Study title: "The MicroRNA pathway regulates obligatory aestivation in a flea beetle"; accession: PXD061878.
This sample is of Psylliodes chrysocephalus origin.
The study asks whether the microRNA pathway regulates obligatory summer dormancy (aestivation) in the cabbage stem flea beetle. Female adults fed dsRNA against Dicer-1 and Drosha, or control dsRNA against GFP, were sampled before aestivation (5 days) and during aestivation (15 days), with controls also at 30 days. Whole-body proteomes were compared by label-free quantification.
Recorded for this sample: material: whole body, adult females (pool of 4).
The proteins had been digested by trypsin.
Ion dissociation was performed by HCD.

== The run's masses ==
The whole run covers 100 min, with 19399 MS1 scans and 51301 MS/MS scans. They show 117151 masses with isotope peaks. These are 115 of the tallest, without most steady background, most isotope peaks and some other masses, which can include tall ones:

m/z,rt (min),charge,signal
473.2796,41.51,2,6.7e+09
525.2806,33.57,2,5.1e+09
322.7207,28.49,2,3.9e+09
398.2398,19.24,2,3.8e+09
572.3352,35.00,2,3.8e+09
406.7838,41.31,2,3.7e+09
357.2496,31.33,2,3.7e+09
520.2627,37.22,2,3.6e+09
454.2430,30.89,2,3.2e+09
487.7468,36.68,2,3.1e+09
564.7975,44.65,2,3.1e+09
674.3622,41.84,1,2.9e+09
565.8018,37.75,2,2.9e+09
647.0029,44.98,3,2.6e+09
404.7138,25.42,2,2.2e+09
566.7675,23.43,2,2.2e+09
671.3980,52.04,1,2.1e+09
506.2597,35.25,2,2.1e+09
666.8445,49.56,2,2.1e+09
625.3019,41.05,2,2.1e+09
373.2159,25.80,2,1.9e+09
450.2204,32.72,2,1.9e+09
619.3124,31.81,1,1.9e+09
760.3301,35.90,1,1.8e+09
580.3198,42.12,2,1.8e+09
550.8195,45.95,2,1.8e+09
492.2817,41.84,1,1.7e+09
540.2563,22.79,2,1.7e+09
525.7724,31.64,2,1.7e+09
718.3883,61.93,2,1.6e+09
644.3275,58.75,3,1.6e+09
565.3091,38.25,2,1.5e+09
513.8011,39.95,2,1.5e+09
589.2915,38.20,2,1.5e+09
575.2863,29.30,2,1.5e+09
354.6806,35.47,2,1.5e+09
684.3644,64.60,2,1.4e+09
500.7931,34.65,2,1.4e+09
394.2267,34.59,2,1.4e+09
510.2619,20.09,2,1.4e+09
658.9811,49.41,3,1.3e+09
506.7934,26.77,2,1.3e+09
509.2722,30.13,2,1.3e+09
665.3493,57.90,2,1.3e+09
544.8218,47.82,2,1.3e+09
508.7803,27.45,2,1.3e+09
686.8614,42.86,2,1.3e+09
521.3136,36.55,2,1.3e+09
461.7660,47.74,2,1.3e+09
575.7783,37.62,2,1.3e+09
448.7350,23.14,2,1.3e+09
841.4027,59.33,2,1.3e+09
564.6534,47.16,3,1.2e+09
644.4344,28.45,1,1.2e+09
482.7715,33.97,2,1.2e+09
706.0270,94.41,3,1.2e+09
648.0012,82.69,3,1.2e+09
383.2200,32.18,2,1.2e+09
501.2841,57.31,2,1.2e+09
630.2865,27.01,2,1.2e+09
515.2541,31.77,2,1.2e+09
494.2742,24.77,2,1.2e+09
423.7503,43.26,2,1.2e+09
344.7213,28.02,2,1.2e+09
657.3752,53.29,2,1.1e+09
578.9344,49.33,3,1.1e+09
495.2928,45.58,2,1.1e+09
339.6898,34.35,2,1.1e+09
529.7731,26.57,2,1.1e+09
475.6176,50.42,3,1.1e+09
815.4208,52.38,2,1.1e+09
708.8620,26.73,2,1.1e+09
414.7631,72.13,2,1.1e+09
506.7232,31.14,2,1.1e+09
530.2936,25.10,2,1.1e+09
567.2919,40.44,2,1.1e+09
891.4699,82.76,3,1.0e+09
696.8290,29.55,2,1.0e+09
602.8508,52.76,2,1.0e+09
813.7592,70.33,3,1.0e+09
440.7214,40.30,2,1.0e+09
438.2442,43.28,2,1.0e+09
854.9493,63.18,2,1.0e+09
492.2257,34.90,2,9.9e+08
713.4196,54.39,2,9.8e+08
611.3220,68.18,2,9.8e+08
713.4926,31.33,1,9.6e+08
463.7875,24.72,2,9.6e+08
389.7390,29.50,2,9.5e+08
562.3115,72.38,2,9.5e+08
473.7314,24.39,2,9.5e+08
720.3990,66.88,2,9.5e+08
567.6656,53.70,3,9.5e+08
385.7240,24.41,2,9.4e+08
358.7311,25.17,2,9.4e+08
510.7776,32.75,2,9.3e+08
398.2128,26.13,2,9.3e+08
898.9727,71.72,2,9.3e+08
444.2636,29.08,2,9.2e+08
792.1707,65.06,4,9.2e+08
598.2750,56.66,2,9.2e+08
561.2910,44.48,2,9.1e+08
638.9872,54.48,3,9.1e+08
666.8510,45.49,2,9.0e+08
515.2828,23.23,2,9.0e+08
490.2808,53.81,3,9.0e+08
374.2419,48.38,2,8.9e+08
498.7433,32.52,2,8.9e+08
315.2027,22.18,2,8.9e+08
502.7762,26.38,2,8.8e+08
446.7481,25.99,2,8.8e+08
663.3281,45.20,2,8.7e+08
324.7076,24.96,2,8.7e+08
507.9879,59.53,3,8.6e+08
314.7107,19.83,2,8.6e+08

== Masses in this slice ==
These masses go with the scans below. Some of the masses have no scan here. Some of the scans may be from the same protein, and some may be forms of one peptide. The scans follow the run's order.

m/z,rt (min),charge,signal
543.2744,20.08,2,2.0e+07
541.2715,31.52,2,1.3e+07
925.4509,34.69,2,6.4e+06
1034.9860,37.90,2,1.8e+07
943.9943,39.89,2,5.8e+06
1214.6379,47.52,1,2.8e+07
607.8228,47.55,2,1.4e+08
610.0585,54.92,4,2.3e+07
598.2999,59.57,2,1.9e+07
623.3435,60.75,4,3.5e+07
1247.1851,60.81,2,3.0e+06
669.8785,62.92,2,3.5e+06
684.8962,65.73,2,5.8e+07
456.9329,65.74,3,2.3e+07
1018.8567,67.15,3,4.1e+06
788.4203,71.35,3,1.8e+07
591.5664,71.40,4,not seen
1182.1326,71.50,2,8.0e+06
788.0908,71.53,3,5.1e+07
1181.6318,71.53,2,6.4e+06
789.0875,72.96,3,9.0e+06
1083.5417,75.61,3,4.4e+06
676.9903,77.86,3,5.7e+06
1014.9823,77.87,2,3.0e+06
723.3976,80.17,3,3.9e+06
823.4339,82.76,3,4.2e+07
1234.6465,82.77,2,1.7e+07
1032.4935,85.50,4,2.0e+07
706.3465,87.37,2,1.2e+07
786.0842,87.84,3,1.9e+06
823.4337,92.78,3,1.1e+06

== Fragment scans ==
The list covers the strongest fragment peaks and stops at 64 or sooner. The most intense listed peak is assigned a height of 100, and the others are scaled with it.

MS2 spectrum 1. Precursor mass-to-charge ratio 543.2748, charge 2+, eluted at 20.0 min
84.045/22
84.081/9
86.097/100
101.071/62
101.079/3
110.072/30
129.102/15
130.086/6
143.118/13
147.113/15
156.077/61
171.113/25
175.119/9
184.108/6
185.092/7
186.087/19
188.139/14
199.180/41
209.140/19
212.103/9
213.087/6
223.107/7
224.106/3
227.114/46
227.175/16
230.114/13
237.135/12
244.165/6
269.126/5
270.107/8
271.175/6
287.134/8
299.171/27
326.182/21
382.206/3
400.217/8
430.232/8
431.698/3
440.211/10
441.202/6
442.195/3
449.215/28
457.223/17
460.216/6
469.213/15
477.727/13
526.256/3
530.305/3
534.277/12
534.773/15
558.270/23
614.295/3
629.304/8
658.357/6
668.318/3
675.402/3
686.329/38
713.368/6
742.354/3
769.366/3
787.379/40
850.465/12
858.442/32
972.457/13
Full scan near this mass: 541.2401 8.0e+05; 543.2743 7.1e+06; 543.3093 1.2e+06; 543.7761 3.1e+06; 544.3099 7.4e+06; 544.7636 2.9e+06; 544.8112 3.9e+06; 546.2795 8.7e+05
Leading candidate: LGQTGATMVAH - 99%
From: transketolase (PSYICH_LOCUS14143, A0A9P0DD90)
Fragment annotation:
immonium Q-NH3	84.045
immonium L/I	86.097
immonium Q	101.071
immonium H	110.072
a2	143.118
y1	156.077
b2	171.113
int GQ	186.087
int QT-H2O	212.103
y2	227.114
int QT	230.114
int GQT-H2O	269.126
a3	271.175
int GQT	287.134
b3	299.171
y3	326.182
b4-H2O	382.206
b4	400.217
b5-NH3	440.211
y9-H2O²⁺	449.215
y4	457.223
y10-H2O²⁺	477.727
y5	558.270
y6	629.304
y7-H2O	668.318
y7	686.329
b8-H2O	742.354
y8-H2O	769.366
y8	787.379
y10	972.457

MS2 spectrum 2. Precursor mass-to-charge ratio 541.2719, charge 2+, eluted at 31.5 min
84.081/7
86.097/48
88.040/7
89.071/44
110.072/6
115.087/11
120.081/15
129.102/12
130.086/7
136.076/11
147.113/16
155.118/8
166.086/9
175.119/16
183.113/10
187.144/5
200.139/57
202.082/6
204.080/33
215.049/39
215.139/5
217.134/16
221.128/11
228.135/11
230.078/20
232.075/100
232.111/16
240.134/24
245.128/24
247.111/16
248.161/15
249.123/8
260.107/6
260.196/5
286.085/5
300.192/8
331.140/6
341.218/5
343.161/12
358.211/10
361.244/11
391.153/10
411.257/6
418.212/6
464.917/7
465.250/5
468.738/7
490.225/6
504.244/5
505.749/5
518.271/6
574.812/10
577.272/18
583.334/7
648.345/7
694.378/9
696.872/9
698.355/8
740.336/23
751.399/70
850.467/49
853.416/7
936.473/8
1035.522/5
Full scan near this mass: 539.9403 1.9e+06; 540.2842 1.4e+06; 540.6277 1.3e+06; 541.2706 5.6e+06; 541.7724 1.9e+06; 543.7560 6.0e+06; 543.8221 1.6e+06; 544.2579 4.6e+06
Leading candidate: AC[Carbamidomethyl]VGGFEITK - 99%
From: Ketimine reductase mu-crystallin (PSYICH_LOCUS1507, A0A9P0CHL8)
Fragment annotation:
immonium K-NH3	84.081
immonium L/I	86.097
immonium F	120.081
y1-H2O	129.102
y1-NH3	130.086
y1	147.113
a2	204.080
b2	232.075
y2	248.161
b3	331.140
y3	361.244
y9²⁺	505.749
y6	694.378
y7	751.399
y8	850.467

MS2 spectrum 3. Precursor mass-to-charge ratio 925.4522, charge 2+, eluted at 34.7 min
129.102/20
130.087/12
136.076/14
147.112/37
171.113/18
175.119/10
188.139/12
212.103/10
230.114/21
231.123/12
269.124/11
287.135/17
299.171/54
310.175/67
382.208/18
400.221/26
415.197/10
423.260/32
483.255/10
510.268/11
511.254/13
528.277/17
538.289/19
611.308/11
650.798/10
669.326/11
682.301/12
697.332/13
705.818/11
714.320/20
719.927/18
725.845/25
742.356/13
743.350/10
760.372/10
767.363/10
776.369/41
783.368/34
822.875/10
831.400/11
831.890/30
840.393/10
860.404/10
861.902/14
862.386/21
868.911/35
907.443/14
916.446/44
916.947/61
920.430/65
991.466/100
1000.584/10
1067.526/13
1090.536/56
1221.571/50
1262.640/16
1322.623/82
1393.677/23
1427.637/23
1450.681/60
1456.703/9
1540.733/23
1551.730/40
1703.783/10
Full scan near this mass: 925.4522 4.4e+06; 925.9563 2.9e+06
Relative to scan 1, the neutral mass is about 764.35 Da heavier. Shared peaks include that scan's b2, b3 and b4. Shifted by that mass: scan 1's y1 to 920.430 (y7 here), y2 to 991.466 (y8 here), y3 to 1090.536 (y9 here), y4 to 1221.571 (y10 here), y5 to 1322.623 (y11 here).
Leading candidate: LGQTGATMVAHNMDLYK - 99%
From: transketolase (PSYICH_LOCUS14143, A0A9P0DD90)
Fragment annotation:
y1-H2O	129.102
y1-NH3	130.087
immonium Y	136.076
y1	147.112
b2	171.113
int QT-H2O	212.103
int QT	230.114
int GQT-H2O	269.124
int GQT	287.135
b3	299.171
y2	310.175
b4-H2O	382.208
b4	400.221
y3	423.260
b6-H2O	510.268
b6-NH3	511.254
b6	528.277
y4	538.289
b7-H2O	611.308
y5	669.326
y12²⁺	697.332
b14-NH3²⁺	705.818
b14²⁺	714.320
y13²⁺	725.845
b8-H2O	742.356
b8-NH3	743.350
b8	760.372
y14-H2O²⁺	767.363
y14²⁺	776.369
y6	783.368
y15-H2O²⁺	831.400
y15-NH3²⁺	831.890
y15²⁺	840.393
y16-NH3²⁺	860.404
y16²⁺	868.911
precursor-H2O²⁺	916.446
precursor-NH3²⁺	916.947
y7	920.430
y8	991.466
b11	1067.526
y9	1090.536
y10	1221.571
y11	1322.623
y12	1393.677
b14	1427.637
y13	1450.681
b15	1540.733
y14	1551.730
b16	1703.783

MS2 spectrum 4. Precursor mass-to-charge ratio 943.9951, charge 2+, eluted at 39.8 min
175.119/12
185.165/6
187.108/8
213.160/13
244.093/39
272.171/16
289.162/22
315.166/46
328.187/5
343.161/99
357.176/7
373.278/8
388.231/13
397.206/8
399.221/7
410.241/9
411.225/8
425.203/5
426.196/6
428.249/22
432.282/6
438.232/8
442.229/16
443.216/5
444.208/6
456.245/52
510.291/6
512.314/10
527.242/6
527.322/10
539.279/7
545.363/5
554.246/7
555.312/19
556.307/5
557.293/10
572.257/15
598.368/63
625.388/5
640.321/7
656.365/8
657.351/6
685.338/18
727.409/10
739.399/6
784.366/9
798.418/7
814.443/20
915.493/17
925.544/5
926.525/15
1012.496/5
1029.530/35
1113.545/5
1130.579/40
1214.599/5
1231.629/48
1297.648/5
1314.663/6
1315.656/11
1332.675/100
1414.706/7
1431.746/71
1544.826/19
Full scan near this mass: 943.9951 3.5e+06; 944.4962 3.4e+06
Leading candidate: GADVIVTTTNTSEPIVNR - 99%
From: Ketimine reductase mu-crystallin (PSYICH_LOCUS1507, A0A9P0CHL8)
Fragment annotation:
y1	175.119
int VI-CO	185.165
int VI	213.160
b3	244.093
y2	289.162
a4	315.166
int DVI	328.187
b4	343.161
y3	388.231
int ADVI	399.221
a5	428.249
b5-H2O	438.232
b5	456.245
a6	527.322
b6	555.312
y5	598.368
b7	656.365
y6	727.409
b8-H2O	739.399
y7	814.443
y8	915.493
y9-NH3	1012.496
y9	1029.530
y10-NH3	1113.545
y10	1130.579
y11-NH3	1214.599
y11	1231.629
y12-H2O	1314.663
y12-NH3	1315.656
y12	1332.675
y13-NH3	1414.706
y13	1431.746
y14	1544.826

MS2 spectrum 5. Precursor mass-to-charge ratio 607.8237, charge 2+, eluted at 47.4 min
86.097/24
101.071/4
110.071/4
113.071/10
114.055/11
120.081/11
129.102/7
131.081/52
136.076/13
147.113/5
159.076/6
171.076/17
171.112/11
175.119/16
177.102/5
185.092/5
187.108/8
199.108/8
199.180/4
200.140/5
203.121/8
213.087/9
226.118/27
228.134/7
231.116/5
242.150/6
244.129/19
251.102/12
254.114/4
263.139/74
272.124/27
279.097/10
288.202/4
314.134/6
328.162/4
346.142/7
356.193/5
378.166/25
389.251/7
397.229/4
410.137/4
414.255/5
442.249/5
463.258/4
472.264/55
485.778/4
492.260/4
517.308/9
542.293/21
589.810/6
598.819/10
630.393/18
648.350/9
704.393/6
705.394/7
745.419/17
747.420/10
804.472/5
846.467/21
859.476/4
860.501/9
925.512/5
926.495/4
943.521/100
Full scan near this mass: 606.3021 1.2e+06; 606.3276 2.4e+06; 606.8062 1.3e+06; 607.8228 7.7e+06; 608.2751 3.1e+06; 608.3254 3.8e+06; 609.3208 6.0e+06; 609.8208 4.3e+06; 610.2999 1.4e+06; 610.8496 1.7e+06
Leading candidate: [Acetyl]-AGTPTDLQTLR - 99%
From: transketolase (PSYICH_LOCUS14143, A0A9P0DD90)
Fragment annotation:
immonium L/I	86.097
immonium Q	101.071
b1	114.055
int GT-CO	131.081
int GT	159.076
b2	171.076
int TP-CO	171.112
y1	175.119
int TP	199.108
int LQ	242.150
a3	244.129
b3-H2O	254.114
b3	272.124
y2	288.202
int PTD	314.134
y3	389.251
y8-H2O²⁺	463.258
y8²⁺	472.264
y4	517.308
y10-H2O²⁺	542.293
precursor-H2O²⁺	598.819
y5	630.393
y6	745.419
y7	846.467
y8-H2O	925.512
y8-NH3	926.495
y8	943.521

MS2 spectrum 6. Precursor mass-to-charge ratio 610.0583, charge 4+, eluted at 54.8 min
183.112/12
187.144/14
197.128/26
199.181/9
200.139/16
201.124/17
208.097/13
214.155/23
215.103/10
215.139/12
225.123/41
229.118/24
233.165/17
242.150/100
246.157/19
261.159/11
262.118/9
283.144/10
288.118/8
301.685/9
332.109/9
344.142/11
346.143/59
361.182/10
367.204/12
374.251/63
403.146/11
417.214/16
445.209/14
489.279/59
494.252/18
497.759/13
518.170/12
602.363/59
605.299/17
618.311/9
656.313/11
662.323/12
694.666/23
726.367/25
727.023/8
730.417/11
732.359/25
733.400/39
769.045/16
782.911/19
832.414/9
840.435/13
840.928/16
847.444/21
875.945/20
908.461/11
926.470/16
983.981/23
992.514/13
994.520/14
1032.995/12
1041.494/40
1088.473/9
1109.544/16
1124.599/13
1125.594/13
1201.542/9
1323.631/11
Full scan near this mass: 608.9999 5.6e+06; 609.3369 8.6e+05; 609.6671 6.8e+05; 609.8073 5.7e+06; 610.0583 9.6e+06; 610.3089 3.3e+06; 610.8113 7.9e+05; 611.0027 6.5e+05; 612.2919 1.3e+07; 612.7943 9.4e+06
Leading candidate: no confident match

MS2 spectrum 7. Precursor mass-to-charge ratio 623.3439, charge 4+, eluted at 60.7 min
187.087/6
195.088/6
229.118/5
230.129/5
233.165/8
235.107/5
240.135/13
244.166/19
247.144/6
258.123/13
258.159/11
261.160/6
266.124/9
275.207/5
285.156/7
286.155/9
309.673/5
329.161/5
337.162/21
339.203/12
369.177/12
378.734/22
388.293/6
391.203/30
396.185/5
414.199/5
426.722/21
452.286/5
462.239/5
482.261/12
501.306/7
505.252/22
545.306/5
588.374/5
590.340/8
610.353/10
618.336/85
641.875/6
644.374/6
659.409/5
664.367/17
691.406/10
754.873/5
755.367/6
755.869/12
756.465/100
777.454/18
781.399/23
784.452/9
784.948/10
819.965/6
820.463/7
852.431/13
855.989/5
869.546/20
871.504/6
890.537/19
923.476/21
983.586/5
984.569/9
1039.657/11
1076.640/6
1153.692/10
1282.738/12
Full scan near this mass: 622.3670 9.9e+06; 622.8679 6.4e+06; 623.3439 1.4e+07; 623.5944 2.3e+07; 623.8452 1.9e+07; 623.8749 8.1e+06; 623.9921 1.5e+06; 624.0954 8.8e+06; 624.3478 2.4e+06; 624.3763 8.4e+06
Leading candidate: GHAAPALYAAWVENGLIPAAELKK - 99%
From: transketolase (PSYICH_LOCUS14143, A0A9P0DD90)
Fragment annotation:
b2	195.088
int VE	229.118
int AW-CO	230.129
int YA	235.107
int AAP	240.135
int AW	258.123
int WV-CO	258.159
b3	266.124
y2	275.207
int NGL	285.156
int WV	286.155
b7²⁺	309.673
int AAW	329.161
b4	337.162
int PAAE	369.177
y7²⁺	378.734
y3	388.293
b8²⁺	391.203
int ENGL	414.199
b9²⁺	426.722
b10²⁺	462.239
int PAAEL	482.261
b6	505.252
y5	588.374
a7	590.340
int PAAELK	610.353
b7	618.336
y12²⁺	641.875
y6	659.409
y13²⁺	691.406
b15²⁺	754.873
y7	756.465
b8	781.399
y14²⁺	784.452
y14²⁺+i	784.948
y15²⁺	819.965
y15²⁺+i	820.463
b9	852.431
y8	869.546
b10	923.476
y10	1039.657
y11	1153.692
y12	1282.738
Probably co-isolated: GLSVLLYGSIPK (2+), giving y2 244.166, y5 501.306, y6 664.367, y7 777.454, y8 890.537, y10 1076.640

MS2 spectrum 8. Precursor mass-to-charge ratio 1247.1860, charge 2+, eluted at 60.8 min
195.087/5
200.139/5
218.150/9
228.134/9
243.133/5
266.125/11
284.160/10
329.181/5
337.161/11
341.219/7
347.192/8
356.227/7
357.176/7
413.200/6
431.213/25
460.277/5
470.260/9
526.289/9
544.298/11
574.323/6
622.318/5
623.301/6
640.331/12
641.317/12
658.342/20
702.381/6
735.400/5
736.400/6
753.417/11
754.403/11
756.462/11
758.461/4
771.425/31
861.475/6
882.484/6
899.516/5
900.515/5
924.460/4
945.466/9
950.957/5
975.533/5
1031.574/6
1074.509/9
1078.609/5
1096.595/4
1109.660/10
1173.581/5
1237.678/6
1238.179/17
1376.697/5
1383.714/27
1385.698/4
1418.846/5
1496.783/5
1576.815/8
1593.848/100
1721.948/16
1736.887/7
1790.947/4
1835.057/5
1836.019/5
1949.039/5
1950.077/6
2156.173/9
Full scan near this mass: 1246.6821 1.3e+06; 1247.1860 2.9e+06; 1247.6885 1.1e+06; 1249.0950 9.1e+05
Leading candidate: GHAAPALYAAWVENGLIPAAELKK isolated at M+3 - 55%; another sequence or form - 45%
From: transketolase (PSYICH_LOCUS14143, A0A9P0DD90), if the peptide is right
Fragment annotation:
b2	195.087
b3	266.125
b4	337.161
y7	756.462

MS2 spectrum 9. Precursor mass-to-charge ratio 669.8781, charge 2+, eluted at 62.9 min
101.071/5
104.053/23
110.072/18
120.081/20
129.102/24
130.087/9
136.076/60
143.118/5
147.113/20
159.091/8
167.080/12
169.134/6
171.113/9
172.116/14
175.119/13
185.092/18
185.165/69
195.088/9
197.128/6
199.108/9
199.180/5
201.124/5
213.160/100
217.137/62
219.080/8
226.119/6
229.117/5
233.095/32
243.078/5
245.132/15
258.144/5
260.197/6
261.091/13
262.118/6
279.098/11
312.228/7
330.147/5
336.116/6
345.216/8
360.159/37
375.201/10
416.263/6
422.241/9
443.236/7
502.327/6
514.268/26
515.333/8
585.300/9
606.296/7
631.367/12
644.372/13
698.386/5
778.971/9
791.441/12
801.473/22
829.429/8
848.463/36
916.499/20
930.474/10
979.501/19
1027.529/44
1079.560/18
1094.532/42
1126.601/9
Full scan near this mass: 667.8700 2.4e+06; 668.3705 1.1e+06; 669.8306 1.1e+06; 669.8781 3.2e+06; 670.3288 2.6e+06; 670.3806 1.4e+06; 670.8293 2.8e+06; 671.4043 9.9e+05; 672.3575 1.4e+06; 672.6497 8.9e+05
Leading candidate: VIVPTMLYFQK - 99%
From: CHK kinase-like domain-containing protein (PSYICH_LOCUS12844, A0A9P0D6R0)
Fragment annotation:
immonium Q	101.071
immonium M	104.053
immonium F	120.081
y1-H2O	129.102
y1-NH3	130.087
immonium Y	136.076
y1	147.113
int VP-CO	169.134
int PT-CO	171.113
a2	185.165
int VP	197.128
int PT	199.108
b2	213.160
int ML-CO	217.137
int TM	233.095
int ML	245.132
y2-NH3	258.144
b3	312.228
int PTM	330.147
y3	422.241
int PTML	443.236
y8²⁺	514.268
y4	585.300
int PTMLY	606.296
y5	698.386
y6	829.429
y7	930.474
y8	1027.529
y9	1126.601

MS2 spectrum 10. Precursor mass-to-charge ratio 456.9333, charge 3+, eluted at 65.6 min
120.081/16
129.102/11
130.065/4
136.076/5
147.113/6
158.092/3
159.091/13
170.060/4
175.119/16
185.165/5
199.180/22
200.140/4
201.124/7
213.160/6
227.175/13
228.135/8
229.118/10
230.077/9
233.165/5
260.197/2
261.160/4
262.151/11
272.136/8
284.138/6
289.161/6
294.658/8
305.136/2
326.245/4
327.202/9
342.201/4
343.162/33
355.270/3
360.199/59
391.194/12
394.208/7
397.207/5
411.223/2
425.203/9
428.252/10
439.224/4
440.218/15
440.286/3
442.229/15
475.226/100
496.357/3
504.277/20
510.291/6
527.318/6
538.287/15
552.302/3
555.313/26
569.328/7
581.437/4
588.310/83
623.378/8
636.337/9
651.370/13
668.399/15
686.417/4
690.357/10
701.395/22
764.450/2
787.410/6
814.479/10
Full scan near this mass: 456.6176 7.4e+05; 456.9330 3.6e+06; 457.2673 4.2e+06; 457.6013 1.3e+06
Leading candidate: LDNLVLIIDANR - 95%
From: transketolase (PSYICH_LOCUS14143, A0A9P0DD90)
Fragment annotation:
y1-NH3	158.092
y1	175.119
int LV-CO	185.165
int LI-CO	199.180
int NL-CO	200.140
a2	201.124
int LV	213.160
int LI	227.175
int NL	228.135
b2	229.118
int DN	230.077
y2-NH3	272.136
y2	289.161
y5²⁺	294.658
int LVL	326.245
int NLV	327.202
int IID	342.201
b3	343.162
y3	360.199
int NLVL	440.286
int DNLV	442.229
y4	475.226
a5	527.318
b5-NH3	538.287
b5	555.313
y5	588.310
b6-NH3	651.370
b6	668.399
y6	701.395
b7-NH3	764.450
y7	814.479

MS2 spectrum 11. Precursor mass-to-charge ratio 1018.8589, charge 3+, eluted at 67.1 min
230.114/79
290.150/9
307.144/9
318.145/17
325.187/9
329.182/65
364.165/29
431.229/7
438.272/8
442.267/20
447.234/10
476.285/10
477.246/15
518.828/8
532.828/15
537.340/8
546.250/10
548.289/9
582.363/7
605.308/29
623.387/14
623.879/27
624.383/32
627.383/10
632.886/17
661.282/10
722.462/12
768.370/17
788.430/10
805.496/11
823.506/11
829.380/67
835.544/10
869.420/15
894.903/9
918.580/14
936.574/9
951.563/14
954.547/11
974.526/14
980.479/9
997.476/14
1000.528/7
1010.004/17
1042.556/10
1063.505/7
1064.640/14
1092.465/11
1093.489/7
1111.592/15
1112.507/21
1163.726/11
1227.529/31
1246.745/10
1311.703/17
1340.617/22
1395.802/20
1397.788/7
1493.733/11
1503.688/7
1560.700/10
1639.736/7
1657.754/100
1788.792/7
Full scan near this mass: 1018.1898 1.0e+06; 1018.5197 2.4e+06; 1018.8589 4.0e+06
Leading candidate: TQVIGKPNLLVTMPGYLDDQTYGALGC[Carbamidomethyl]K isolated at M+2 - 99%
From: Ketimine reductase mu-crystallin (PSYICH_LOCUS1507, A0A9P0CHL8)
Fragment annotation:
b2	230.114
y2	307.144
int PGY	318.145
int PNL	325.187
b3	329.182
y3	364.165
int PGYL	431.229
int PNLL	438.272
b4	442.267
b9²⁺	476.285
y4	477.246
b10²⁺	532.828
int PNLLV	537.340
y5	548.289
b11²⁺	582.363
y6	605.308
b12-H2O²⁺	623.879
b12-H2O²⁺+i	624.383
b6	627.383
b12²⁺	632.886
int PGYLDD	661.282
y7	768.370
y15²⁺	829.380
y8	869.420
y16²⁺	894.903
b9	951.563
y9	997.476
b10	1064.640
y10	1112.507
b11	1163.726
y11	1227.529
b12-H2O	1246.745
y12	1340.617
b13	1395.802
y13	1503.688
y14	1560.700
y15-H2O	1639.736
y15	1657.754
y16	1788.792

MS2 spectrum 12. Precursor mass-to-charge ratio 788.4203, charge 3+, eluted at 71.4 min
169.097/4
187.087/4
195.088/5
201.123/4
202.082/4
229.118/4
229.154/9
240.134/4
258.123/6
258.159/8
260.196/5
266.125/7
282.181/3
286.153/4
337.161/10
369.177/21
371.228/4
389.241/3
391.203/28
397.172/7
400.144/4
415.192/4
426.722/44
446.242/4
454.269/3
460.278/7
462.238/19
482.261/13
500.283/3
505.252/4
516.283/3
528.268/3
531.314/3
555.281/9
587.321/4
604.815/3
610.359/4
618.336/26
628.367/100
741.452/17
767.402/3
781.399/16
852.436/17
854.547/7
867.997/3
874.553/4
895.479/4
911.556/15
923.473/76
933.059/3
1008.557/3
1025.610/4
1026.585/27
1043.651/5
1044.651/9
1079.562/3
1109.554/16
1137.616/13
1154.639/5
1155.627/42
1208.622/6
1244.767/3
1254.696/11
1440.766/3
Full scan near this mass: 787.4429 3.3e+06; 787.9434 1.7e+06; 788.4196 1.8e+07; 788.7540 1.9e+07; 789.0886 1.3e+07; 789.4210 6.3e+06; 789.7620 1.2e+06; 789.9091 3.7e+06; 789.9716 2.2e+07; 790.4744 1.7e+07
Compared with scan 7, the neutral mass is about 127.11 Da lighter. The peaks in common include scan 7's b6, b7, b8, b8²⁺, b9, b9²⁺, b10 and b10²⁺. Moved by the same mass: scan 7's y11 to 1026.585 (y10 here), y12 to 1155.627 (y11 here).
Leading candidate: GHAAPALYAAWVEN[Deamidated]GLIPAAELK - 99%
From: transketolase (PSYICH_LOCUS14143, A0A9P0DD90)
Fragment annotation:
int AP	169.097
b2	195.088
int VE-CO	201.123
int VE	229.118
int AAP	240.134
int AW	258.123
int WV-CO	258.159
y2	260.196
b3	266.125
int PAL	282.181
int WV	286.153
b4	337.161
int PAAE	369.177
y7²⁺	371.228
y3	389.241
b8²⁺	391.203
b9²⁺	426.722
y4	460.278
b10²⁺	462.238
int PAAEL	482.261
b6	505.252
int PALYA	516.283
y5	531.314
b11²⁺	555.281
int PALYAA	587.321
b12²⁺	604.815
y6-H2O	610.359
b7	618.336
y6	628.367
y7	741.452
b8	781.399
b9	852.436
a10	895.479
y9	911.556
b10	923.473
y10	1026.585
b11	1109.554
y11-H2O	1137.616
y11	1155.627
b12	1208.622
y12	1254.696
y13	1440.766

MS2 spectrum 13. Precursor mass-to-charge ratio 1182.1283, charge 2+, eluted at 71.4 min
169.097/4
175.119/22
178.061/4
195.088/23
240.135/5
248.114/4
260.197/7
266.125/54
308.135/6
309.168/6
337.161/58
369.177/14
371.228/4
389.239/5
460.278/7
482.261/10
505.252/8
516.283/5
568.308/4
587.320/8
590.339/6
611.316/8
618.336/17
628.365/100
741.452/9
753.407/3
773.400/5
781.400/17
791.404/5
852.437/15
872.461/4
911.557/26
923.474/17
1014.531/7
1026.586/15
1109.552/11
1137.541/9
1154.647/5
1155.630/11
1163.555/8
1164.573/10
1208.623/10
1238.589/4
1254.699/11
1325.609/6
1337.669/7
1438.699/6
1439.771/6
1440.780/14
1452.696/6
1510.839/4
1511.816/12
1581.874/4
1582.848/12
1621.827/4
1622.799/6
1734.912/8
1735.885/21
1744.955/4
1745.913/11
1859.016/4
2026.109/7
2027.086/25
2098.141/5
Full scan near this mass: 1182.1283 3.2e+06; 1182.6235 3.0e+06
Same neutral mass as scan 12, at another charge and at about the same time. Recurring here: that scan's y4, y6, y7, y9, y10, y11, y12 and y13.
Leading candidate: GHAAPALYAAWVEN[Deamidated]GLIPAAELK - 99%
From: transketolase (PSYICH_LOCUS14143, A0A9P0DD90)
Fragment annotation:
int AP	169.097
b2	195.088
int AAP	240.135
b3-H2O	248.114
y2	260.197
b3	266.125
a4	309.168
b4	337.161
int PAAE	369.177
y3-H2O	371.228
y3	389.239
y4	460.278
int PAAEL	482.261
b6	505.252
int PALYA	516.283
int PALYAA	587.320
a7	590.339
b7	618.336
y6	628.365
y7	741.452
a8	753.407
b8	781.400
b9	852.437
y9	911.557
b10	923.474
y10	1026.586
b11	1109.552
y11	1155.630
b12	1208.623
y12	1254.699
b13	1337.669
y13	1440.780
b14	1452.696
y14	1511.816
y15	1582.848
b16	1622.799
b17	1735.885
y16	1745.913
y17	1859.016
y19	2027.086
y20	2098.141

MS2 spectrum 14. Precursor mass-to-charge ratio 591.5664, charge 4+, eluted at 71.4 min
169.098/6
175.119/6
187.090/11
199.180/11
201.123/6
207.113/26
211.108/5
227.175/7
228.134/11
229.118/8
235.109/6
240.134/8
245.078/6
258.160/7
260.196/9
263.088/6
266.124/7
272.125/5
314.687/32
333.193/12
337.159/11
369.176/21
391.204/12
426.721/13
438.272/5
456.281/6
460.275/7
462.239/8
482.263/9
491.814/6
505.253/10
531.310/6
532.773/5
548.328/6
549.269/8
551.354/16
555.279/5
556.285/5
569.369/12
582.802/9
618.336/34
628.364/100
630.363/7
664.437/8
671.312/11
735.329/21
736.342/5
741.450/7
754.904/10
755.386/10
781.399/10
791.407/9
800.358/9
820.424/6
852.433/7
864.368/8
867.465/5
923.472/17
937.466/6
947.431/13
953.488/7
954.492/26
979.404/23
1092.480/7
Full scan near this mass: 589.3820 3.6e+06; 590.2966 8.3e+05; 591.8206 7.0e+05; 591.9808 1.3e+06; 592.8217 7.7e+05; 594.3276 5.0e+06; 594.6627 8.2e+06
The same neutral mass as scan 12, at another charge and at about the same time. The peaks in common include that scan's b10, b10²⁺, b11²⁺, y2, y4, y5, y6 and y7.
Leading candidate: GHAAPALYAAWVEN[Deamidated]GLIPAAELK - 85%; another sequence or form - 15%
From: transketolase (PSYICH_LOCUS14143, A0A9P0DD90)
Fragment annotation:
int AP	169.098
int LI-CO	199.180
int VE-CO	201.123
int YA-CO	207.113
int VE-H2O	211.108
int LI	227.175
int VE	229.118
int YA	235.109
int AAP	240.134
int EN[Deamidated]	245.078
y2	260.196
b3	266.124
int AAE	272.125
y6²⁺	314.687
b4	337.159
int PAAE	369.176
b8²⁺	391.204
b9²⁺	426.721
y9²⁺	456.281
y4	460.275
b10²⁺	462.239
int PAAEL	482.263
b6	505.253
y5	531.310
b11²⁺	555.279
b7	618.336
y6	628.364
y7	741.450
b8	781.399
b9	852.433
b10	923.472

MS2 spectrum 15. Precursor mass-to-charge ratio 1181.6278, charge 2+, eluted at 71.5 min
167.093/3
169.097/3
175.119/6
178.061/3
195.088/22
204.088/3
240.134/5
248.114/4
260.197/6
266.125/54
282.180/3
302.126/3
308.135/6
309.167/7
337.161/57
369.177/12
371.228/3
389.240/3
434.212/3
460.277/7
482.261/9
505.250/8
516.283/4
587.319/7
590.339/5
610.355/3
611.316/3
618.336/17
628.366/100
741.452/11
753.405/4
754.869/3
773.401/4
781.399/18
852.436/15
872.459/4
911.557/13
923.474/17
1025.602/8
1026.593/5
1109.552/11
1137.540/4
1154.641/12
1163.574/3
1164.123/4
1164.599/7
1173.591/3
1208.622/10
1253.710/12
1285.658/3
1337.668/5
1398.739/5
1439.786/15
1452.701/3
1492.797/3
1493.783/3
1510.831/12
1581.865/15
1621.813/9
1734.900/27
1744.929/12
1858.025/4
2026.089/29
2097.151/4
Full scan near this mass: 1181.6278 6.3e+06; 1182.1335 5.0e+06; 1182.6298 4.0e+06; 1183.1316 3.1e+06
Relative to scan 14, this peptide measures about 1.00 Da lighter. The peaks in common include that scan's b7, b8, b9, b10, y2, y4, y6 and y7.
Leading candidate: GHAAPALYAAWVENGLIPAAELK - 99%
From: transketolase (PSYICH_LOCUS14143, A0A9P0DD90)
Fragment annotation:
a2	167.093
int AP	169.097
b2	195.088
int AAP	240.134
b3-H2O	248.114
y2	260.197
b3	266.125
int PAL	282.180
a4	309.167
b4	337.161
int PAAE	369.177
y3-H2O	371.228
y3	389.240
b5	434.212
y4	460.277
int PAAEL	482.261
b6	505.250
int PALYA	516.283
int PALYAA	587.319
a7	590.339
y6-H2O	610.355
b7	618.336
y6	628.366
y7	741.452
a8	753.405
b15²⁺	754.869
b8	781.399
b9	852.436
y9	911.557
b10	923.474
y10	1025.602
b11	1109.552
y11	1154.641
b12	1208.622
y12	1253.710
b13	1337.668
y13	1439.786
y14	1510.831
y15	1581.865
b16	1621.813
b17	1734.900
y16	1744.929
y17	1858.025
y19	2026.089
y20	2097.151

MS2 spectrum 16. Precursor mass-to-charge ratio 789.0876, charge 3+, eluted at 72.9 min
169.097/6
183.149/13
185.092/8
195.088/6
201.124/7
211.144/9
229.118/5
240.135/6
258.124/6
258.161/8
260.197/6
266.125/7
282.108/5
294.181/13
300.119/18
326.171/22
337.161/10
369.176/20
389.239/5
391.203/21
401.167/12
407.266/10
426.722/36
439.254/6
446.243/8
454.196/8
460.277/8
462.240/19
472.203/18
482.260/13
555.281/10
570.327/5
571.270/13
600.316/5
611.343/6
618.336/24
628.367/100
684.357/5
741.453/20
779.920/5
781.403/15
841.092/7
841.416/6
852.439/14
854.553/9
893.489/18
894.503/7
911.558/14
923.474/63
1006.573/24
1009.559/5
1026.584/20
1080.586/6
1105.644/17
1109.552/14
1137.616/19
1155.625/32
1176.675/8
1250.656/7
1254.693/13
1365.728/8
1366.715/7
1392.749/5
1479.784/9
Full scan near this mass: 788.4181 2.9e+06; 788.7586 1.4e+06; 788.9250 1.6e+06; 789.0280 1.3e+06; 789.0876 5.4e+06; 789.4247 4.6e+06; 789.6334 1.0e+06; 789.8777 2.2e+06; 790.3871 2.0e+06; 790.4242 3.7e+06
Leading candidate: GHAAPALYAAWVEN[Deamidated]GLIPAAELK isolated at M+2 - 90%
From: transketolase (PSYICH_LOCUS14143, A0A9P0DD90)
Fragment annotation:
int AP	169.097
int IP-CO	183.149
b2	195.088
int VE-CO	201.124
int IP	211.144
int VE	229.118
int AAP	240.135
int AW	258.124
y2	260.197
b3	266.125
b4	337.161
int PAAE	369.176
y3	389.239
b8²⁺	391.203
int VEN[Deamidated]G	401.167
b9²⁺	426.722
y4	460.277
b10²⁺	462.240
int PAAEL	482.260
b11²⁺	555.281
y6-NH3	611.343
b7	618.336
y6	628.367
y7	741.453
b8	781.403
b9	852.439
y9	911.558
b10	923.474
y10-NH3	1009.559
y10	1026.584
b11	1109.552
y11-H2O	1137.616
y11	1155.625
y12	1254.693

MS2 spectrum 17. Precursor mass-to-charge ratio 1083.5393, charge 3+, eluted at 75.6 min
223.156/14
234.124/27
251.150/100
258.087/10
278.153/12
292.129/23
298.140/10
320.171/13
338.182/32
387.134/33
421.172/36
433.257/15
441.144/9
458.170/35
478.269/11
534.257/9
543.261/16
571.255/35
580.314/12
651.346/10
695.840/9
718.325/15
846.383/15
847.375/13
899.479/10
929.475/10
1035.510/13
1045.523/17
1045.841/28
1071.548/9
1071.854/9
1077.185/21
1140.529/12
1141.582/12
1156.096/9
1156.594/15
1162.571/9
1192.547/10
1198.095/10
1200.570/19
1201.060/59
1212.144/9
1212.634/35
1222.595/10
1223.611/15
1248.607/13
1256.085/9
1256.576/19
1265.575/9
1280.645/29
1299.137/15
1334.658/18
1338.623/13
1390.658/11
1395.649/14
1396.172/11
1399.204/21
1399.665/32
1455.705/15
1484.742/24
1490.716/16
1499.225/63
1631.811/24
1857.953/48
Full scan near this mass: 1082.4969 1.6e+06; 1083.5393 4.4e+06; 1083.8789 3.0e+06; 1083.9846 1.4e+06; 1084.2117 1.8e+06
Leading candidate: IHSIEATTAANSGHPSSSSSIAEIMSVLFFR isolated at M+1 - 90%
From: transketolase (PSYICH_LOCUS14143, A0A9P0DD90)
Fragment annotation:
a2	223.156
b2	251.150
b3-H2O	320.171
b3	338.182
b4-H2O	433.257
b5	580.314
b6	651.346
b14²⁺	695.840
y7	899.479
y17²⁺	929.475
precursor-H2O³⁺	1077.185
y22²⁺	1162.571
y23²⁺	1198.095
y10	1212.634
y24²⁺	1248.607
y25²⁺	1299.137
y26²⁺	1334.658
b14	1390.658
y27²⁺	1399.204
y28²⁺	1455.705
y29-NH3²⁺	1490.716
y29²⁺	1499.225
y17	1857.953

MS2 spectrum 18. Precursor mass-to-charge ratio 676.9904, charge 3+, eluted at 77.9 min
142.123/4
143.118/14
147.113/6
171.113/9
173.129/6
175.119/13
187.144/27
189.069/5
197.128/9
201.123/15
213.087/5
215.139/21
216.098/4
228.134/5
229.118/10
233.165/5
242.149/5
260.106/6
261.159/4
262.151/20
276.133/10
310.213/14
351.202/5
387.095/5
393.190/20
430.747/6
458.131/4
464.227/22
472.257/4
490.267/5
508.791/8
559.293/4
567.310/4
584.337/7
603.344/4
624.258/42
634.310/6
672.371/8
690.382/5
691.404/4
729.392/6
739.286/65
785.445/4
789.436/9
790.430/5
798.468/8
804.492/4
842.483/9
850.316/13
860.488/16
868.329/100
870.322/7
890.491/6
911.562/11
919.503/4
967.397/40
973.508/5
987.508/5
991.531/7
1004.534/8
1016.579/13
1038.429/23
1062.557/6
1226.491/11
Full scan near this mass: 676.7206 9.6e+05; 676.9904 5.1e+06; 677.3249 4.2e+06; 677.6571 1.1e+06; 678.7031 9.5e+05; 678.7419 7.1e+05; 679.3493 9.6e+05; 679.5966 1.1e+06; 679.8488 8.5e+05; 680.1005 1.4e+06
Leading candidate: ITIFQSLGMAVEDC[Carbamidomethyl]AMSR - 99%
From: Ketimine reductase mu-crystallin (PSYICH_LOCUS1507, A0A9P0CHL8)
Fragment annotation:
int LG-CO	143.118
int LG	171.113
int SL-CO	173.129
y1	175.119
a2	187.144
int GM	189.069
b2-H2O	197.128
int SL	201.123
b2	215.139
int QS	216.098
int VE	229.118
int IF-CO	233.165
int GMA	260.106
int IF	261.159
y2	262.151
int FQ	276.133
b3-H2O	310.213
y3	393.190
y4	464.227
int TIFQ	490.267
b5	603.344
y5	624.258
b6-H2O	672.371
b6	690.382
y6	739.286
b8-H2O	842.483
y7-H2O	850.316
b8	860.488
y7	868.329
y8	967.397
b9-H2O	973.508
b9	991.531
y9	1038.429
b10	1062.557
y11	1226.491

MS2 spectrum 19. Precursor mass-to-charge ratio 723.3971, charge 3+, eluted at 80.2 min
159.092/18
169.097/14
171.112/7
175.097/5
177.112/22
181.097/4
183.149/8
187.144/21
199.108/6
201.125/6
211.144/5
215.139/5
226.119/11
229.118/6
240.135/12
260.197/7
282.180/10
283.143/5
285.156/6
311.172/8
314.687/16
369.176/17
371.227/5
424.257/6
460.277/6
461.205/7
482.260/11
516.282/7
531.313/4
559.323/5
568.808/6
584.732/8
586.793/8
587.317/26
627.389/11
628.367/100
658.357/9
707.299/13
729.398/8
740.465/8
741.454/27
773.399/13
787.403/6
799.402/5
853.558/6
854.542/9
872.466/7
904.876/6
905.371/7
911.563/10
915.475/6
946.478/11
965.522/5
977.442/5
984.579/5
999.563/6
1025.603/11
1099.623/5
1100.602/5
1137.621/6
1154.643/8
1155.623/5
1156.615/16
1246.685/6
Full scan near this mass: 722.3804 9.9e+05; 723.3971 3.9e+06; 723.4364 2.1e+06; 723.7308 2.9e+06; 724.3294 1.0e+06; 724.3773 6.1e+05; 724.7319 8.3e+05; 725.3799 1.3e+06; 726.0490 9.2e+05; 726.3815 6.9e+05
Against scan 15, this peptide measures about 194.07 Da lighter. The peaks in common include scan 15's y2, y4, y6, y7, y9, y10 and y11. Moved by the same mass: that scan's b5 to 240.135 (b3 here), b6 to 311.172 (b4 here), b7 to 424.257 (b5 here), b8 to 587.317 (b6 here), b9 to 658.357 (b7 here).
Leading candidate: AAPALYAAWVENGLIPAAELK - 99%
From: transketolase (PSYICH_LOCUS14143, A0A9P0DD90)
Fragment annotation:
immonium W	159.092
int AP	169.097
int GL	171.112
int IP-CO	183.149
int VE-CO	201.125
int IP	211.144
int VE	229.118
b3	240.135
y2	260.197
int PAL	282.180
int NGL	285.156
b4	311.172
y6²⁺	314.687
int PAAE	369.176
y7²⁺	371.227
b5	424.257
y4	460.277
int PAAEL	482.260
int PALYA	516.282
y5	531.313
a6	559.323
b6	587.317
y6	628.367
b7	658.357
b8	729.398
y7	741.454
y8	854.542
y9	911.563
b9	915.475
y10	1025.603
y11-NH3	1137.621
y11	1154.643

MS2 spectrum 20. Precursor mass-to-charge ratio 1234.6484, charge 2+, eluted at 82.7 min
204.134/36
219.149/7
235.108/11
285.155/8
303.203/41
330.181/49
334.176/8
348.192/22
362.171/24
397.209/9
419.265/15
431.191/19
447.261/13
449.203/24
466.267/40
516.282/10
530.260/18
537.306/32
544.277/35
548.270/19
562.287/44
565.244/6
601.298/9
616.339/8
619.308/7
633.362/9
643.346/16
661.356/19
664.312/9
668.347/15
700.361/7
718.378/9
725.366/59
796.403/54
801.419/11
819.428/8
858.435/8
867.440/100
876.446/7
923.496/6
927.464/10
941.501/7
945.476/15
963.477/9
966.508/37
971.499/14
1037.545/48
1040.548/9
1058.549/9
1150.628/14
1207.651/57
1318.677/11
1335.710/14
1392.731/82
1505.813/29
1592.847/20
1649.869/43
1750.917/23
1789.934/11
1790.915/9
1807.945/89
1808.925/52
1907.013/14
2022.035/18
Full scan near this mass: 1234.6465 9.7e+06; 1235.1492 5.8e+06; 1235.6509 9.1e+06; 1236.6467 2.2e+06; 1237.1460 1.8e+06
Leading candidate: LSFVDVGTGSLGQGLAVAAGMAYVGK - 99%
From: transketolase (PSYICH_LOCUS14143, A0A9P0DD90)
Fragment annotation:
y2	204.134
int SF	235.108
y3	303.203
b3-H2O	330.181
int SFV	334.176
b3	348.192
int FVD	362.171
a4	419.265
b4	447.261
int SFVD	449.203
y4	466.267
y5	537.306
b5-H2O	544.277
b5	562.287
a6	633.362
b6-H2O	643.346
b6	661.356
y6	668.347
b7-H2O	700.361
b7	718.378
y7	725.366
y8	796.403
b8-H2O	801.419
b8	819.428
b9-H2O	858.435
y9	867.440
b9	876.446
b10-H2O	945.476
b10	963.477
y10	966.508
y11	1037.545
b11-H2O	1058.549
y12	1150.628
y13	1207.651
y14	1335.710
y15	1392.731
y16	1505.813
y17	1592.847
y18	1649.869
y19	1750.917
y20-H2O	1789.934
y20-NH3	1790.915
y20	1807.945
y21	1907.013
y22	2022.035

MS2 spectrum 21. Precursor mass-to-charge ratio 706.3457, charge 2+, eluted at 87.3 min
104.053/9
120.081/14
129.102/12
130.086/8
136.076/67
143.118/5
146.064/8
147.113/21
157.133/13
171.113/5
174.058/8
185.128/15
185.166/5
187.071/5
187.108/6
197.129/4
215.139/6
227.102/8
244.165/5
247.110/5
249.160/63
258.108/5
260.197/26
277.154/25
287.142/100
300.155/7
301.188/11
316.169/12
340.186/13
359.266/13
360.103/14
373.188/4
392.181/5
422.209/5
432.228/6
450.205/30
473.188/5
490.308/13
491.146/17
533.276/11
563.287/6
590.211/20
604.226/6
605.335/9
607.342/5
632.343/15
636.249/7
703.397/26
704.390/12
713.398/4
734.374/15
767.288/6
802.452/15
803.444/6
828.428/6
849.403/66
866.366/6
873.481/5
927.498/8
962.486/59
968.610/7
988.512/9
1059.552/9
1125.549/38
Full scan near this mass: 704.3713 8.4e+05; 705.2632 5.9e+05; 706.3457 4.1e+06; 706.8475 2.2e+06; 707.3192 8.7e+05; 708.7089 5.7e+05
Leading candidate: [Acetyl]-MIYIDEDMVLK - 99%
From: Ketimine reductase mu-crystallin (PSYICH_LOCUS1507, A0A9P0CHL8)
Fragment annotation:
immonium M	104.053
y1-H2O	129.102
y1-NH3	130.086
immonium Y	136.076
a1	146.064
y1	147.113
b1	174.058
int IY-CO	249.160
y2	260.197
int IY	277.154
b2	287.142
y3	359.266
int DED	360.103
int YID	392.181
a3	422.209
b3	450.205
int IDED	473.188
y4	490.308
int DEDM	491.146
b4	563.287
y5	605.335
y6	734.374
y7	849.403
y8	962.486
y9	1125.549

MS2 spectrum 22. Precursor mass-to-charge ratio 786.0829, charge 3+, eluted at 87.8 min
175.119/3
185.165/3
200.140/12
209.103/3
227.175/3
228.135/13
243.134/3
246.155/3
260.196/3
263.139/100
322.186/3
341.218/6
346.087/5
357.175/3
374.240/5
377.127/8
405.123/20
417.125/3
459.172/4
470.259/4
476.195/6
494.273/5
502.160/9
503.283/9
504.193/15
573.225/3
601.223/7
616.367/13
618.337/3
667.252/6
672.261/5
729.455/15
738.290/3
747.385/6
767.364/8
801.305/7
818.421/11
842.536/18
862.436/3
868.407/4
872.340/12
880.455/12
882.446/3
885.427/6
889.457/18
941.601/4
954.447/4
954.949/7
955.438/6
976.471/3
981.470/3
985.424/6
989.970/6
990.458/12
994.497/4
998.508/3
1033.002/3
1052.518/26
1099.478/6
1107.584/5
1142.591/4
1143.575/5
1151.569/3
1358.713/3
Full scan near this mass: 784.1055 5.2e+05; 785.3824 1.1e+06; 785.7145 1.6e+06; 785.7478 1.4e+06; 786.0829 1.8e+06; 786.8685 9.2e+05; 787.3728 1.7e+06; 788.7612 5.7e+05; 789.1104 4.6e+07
Leading candidate: NLLENSDVIDDDAVLLLENLK isolated at M+1 - 99%
From: CHK kinase-like domain-containing protein (PSYICH_LOCUS12844, A0A9P0D6R0)
Fragment annotation:
a2	200.140
b2	228.135
y2	260.196
b3	341.218
int DDD	346.087
int LEN	357.175
y3	374.240
int DDDA	417.125
int IDDD	459.172
b4	470.259
y4	503.283
y5	616.367
y6	729.455
y7	842.536
b8-NH3	868.407
b8	885.427
y8	941.601
b9	998.508

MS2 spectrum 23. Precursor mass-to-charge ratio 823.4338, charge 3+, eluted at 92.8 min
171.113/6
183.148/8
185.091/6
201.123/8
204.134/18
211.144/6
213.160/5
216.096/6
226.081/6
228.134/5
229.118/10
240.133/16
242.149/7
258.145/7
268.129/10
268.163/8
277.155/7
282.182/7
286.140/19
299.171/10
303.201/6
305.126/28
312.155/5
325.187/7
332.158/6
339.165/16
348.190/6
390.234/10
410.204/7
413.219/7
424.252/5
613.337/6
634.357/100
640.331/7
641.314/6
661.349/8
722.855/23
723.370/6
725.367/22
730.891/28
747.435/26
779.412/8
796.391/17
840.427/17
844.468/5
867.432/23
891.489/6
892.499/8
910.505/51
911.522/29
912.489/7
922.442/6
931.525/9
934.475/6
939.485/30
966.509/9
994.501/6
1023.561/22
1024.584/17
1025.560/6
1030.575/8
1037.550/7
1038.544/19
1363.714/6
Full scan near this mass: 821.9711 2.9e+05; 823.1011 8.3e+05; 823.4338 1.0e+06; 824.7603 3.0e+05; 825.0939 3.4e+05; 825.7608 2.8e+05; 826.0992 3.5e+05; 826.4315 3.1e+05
The same neutral mass as scan 20, in a different charge state, but 10 min later. Recurring here: that scan's b6, y2, y3, y7, y8, y9, y10 and y11.
Leading candidate: LSFVDVGTGSLGQGLAVAAGMAYVGK - 90%
From: transketolase (PSYICH_LOCUS14143, A0A9P0DD90)
Fragment annotation:
b2	201.123
y2	204.134
y3	303.201
b3	348.190
b6	661.349
y7	725.367
y8	796.391
y9	867.432
y10	966.509
y11	1037.550

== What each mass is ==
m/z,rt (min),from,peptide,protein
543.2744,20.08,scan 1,LGQTGATMVAH,transketolase (A0A9P0DD90)
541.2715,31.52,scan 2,AC[Carbamidomethyl]VGGFEITK,Ketimine reductase mu-crystallin (A0A9P0CHL8)
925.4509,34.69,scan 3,LGQTGATMVAHNMDLYK,transketolase (A0A9P0DD90)
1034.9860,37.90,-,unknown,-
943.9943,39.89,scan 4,GADVIVTTTNTSEPIVNR,Ketimine reductase mu-crystallin (A0A9P0CHL8)
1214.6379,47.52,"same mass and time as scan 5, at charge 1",[Acetyl]-AGTPTDLQTLR,transketolase (A0A9P0DD90)
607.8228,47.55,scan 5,[Acetyl]-AGTPTDLQTLR,transketolase (A0A9P0DD90)
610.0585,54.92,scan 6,unknown,-
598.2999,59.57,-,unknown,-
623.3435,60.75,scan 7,GHAAPALYAAWVENGLIPAAELKK,transketolase (A0A9P0DD90)
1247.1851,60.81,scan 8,GHAAPALYAAWVENGLIPAAELKK isolated at M+3 (uncertain),"transketolase (A0A9P0DD90), if the peptide is right"
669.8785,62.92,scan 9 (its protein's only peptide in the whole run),VIVPTMLYFQK,CHK kinase-like domain-containing protein (A0A9P0D6R0) (rests on one peptide)
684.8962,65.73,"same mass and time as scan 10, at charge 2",LDNLVLIIDANR,transketolase (A0A9P0DD90)
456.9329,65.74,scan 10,LDNLVLIIDANR,transketolase (A0A9P0DD90)
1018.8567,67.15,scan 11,TQVIGKPNLLVTMPGYLDDQTYGALGC[Carbamidomethyl]K isolated at M+2,Ketimine reductase mu-crystallin (A0A9P0CHL8)
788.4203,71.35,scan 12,GHAAPALYAAWVEN[Deamidated]GLIPAAELK,transketolase (A0A9P0DD90)
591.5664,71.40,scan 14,GHAAPALYAAWVEN[Deamidated]GLIPAAELK,transketolase (A0A9P0DD90)
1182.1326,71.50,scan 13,GHAAPALYAAWVEN[Deamidated]GLIPAAELK,transketolase (A0A9P0DD90)
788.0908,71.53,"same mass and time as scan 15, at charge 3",GHAAPALYAAWVENGLIPAAELK,transketolase (A0A9P0DD90)
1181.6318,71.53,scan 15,GHAAPALYAAWVENGLIPAAELK,transketolase (A0A9P0DD90)
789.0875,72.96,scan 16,GHAAPALYAAWVEN[Deamidated]GLIPAAELK isolated at M+2,transketolase (A0A9P0DD90)
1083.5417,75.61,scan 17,IHSIEATTAANSGHPSSSSSIAEIMSVLFFR isolated at M+1,transketolase (A0A9P0DD90)
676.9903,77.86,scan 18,ITIFQSLGMAVEDC[Carbamidomethyl]AMSR,Ketimine reductase mu-crystallin (A0A9P0CHL8)
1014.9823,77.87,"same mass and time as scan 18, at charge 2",ITIFQSLGMAVEDC[Carbamidomethyl]AMSR,Ketimine reductase mu-crystallin (A0A9P0CHL8)
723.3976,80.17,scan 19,AAPALYAAWVENGLIPAAELK,transketolase (A0A9P0DD90)
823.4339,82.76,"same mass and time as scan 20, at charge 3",LSFVDVGTGSLGQGLAVAAGMAYVGK,transketolase (A0A9P0DD90)
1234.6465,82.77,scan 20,LSFVDVGTGSLGQGLAVAAGMAYVGK,transketolase (A0A9P0DD90)
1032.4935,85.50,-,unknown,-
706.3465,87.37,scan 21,[Acetyl]-MIYIDEDMVLK,Ketimine reductase mu-crystallin (A0A9P0CHL8)
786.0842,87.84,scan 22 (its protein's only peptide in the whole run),NLLENSDVIDDDAVLLLENLK isolated at M+1,CHK kinase-like domain-containing protein (A0A9P0D6R0) (rests on one peptide)
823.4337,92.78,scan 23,LSFVDVGTGSLGQGLAVAAGMAYVGK,transketolase (A0A9P0DD90)

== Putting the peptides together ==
- Scans 1, 3, 5, 7, 10, 12, 13, 14, 15, 16, 17, 19, 20 and 23: 9 peptides of transketolase (PSYICH_LOCUS14143, A0A9P0DD90). These scans cover residues 2-12, 20-50, 72-95, 111-136 and 171-199 of its 621 residues. Scan 8 may belong here too.
- Scans 2, 4, 11, 18 and 21: 5 peptides of Ketimine reductase mu-crystallin (PSYICH_LOCUS1507, A0A9P0CHL8). These scans cover residues 1-11, 42-69, 103-112, 200-217 and 291-308 of its 320 residues.
- Scans 9 and 22: 2 peptides of CHK kinase-like domain-containing protein (PSYICH_LOCUS12844, A0A9P0D6R0). These scans cover residues 94-104 and 124-144 of its 299 residues.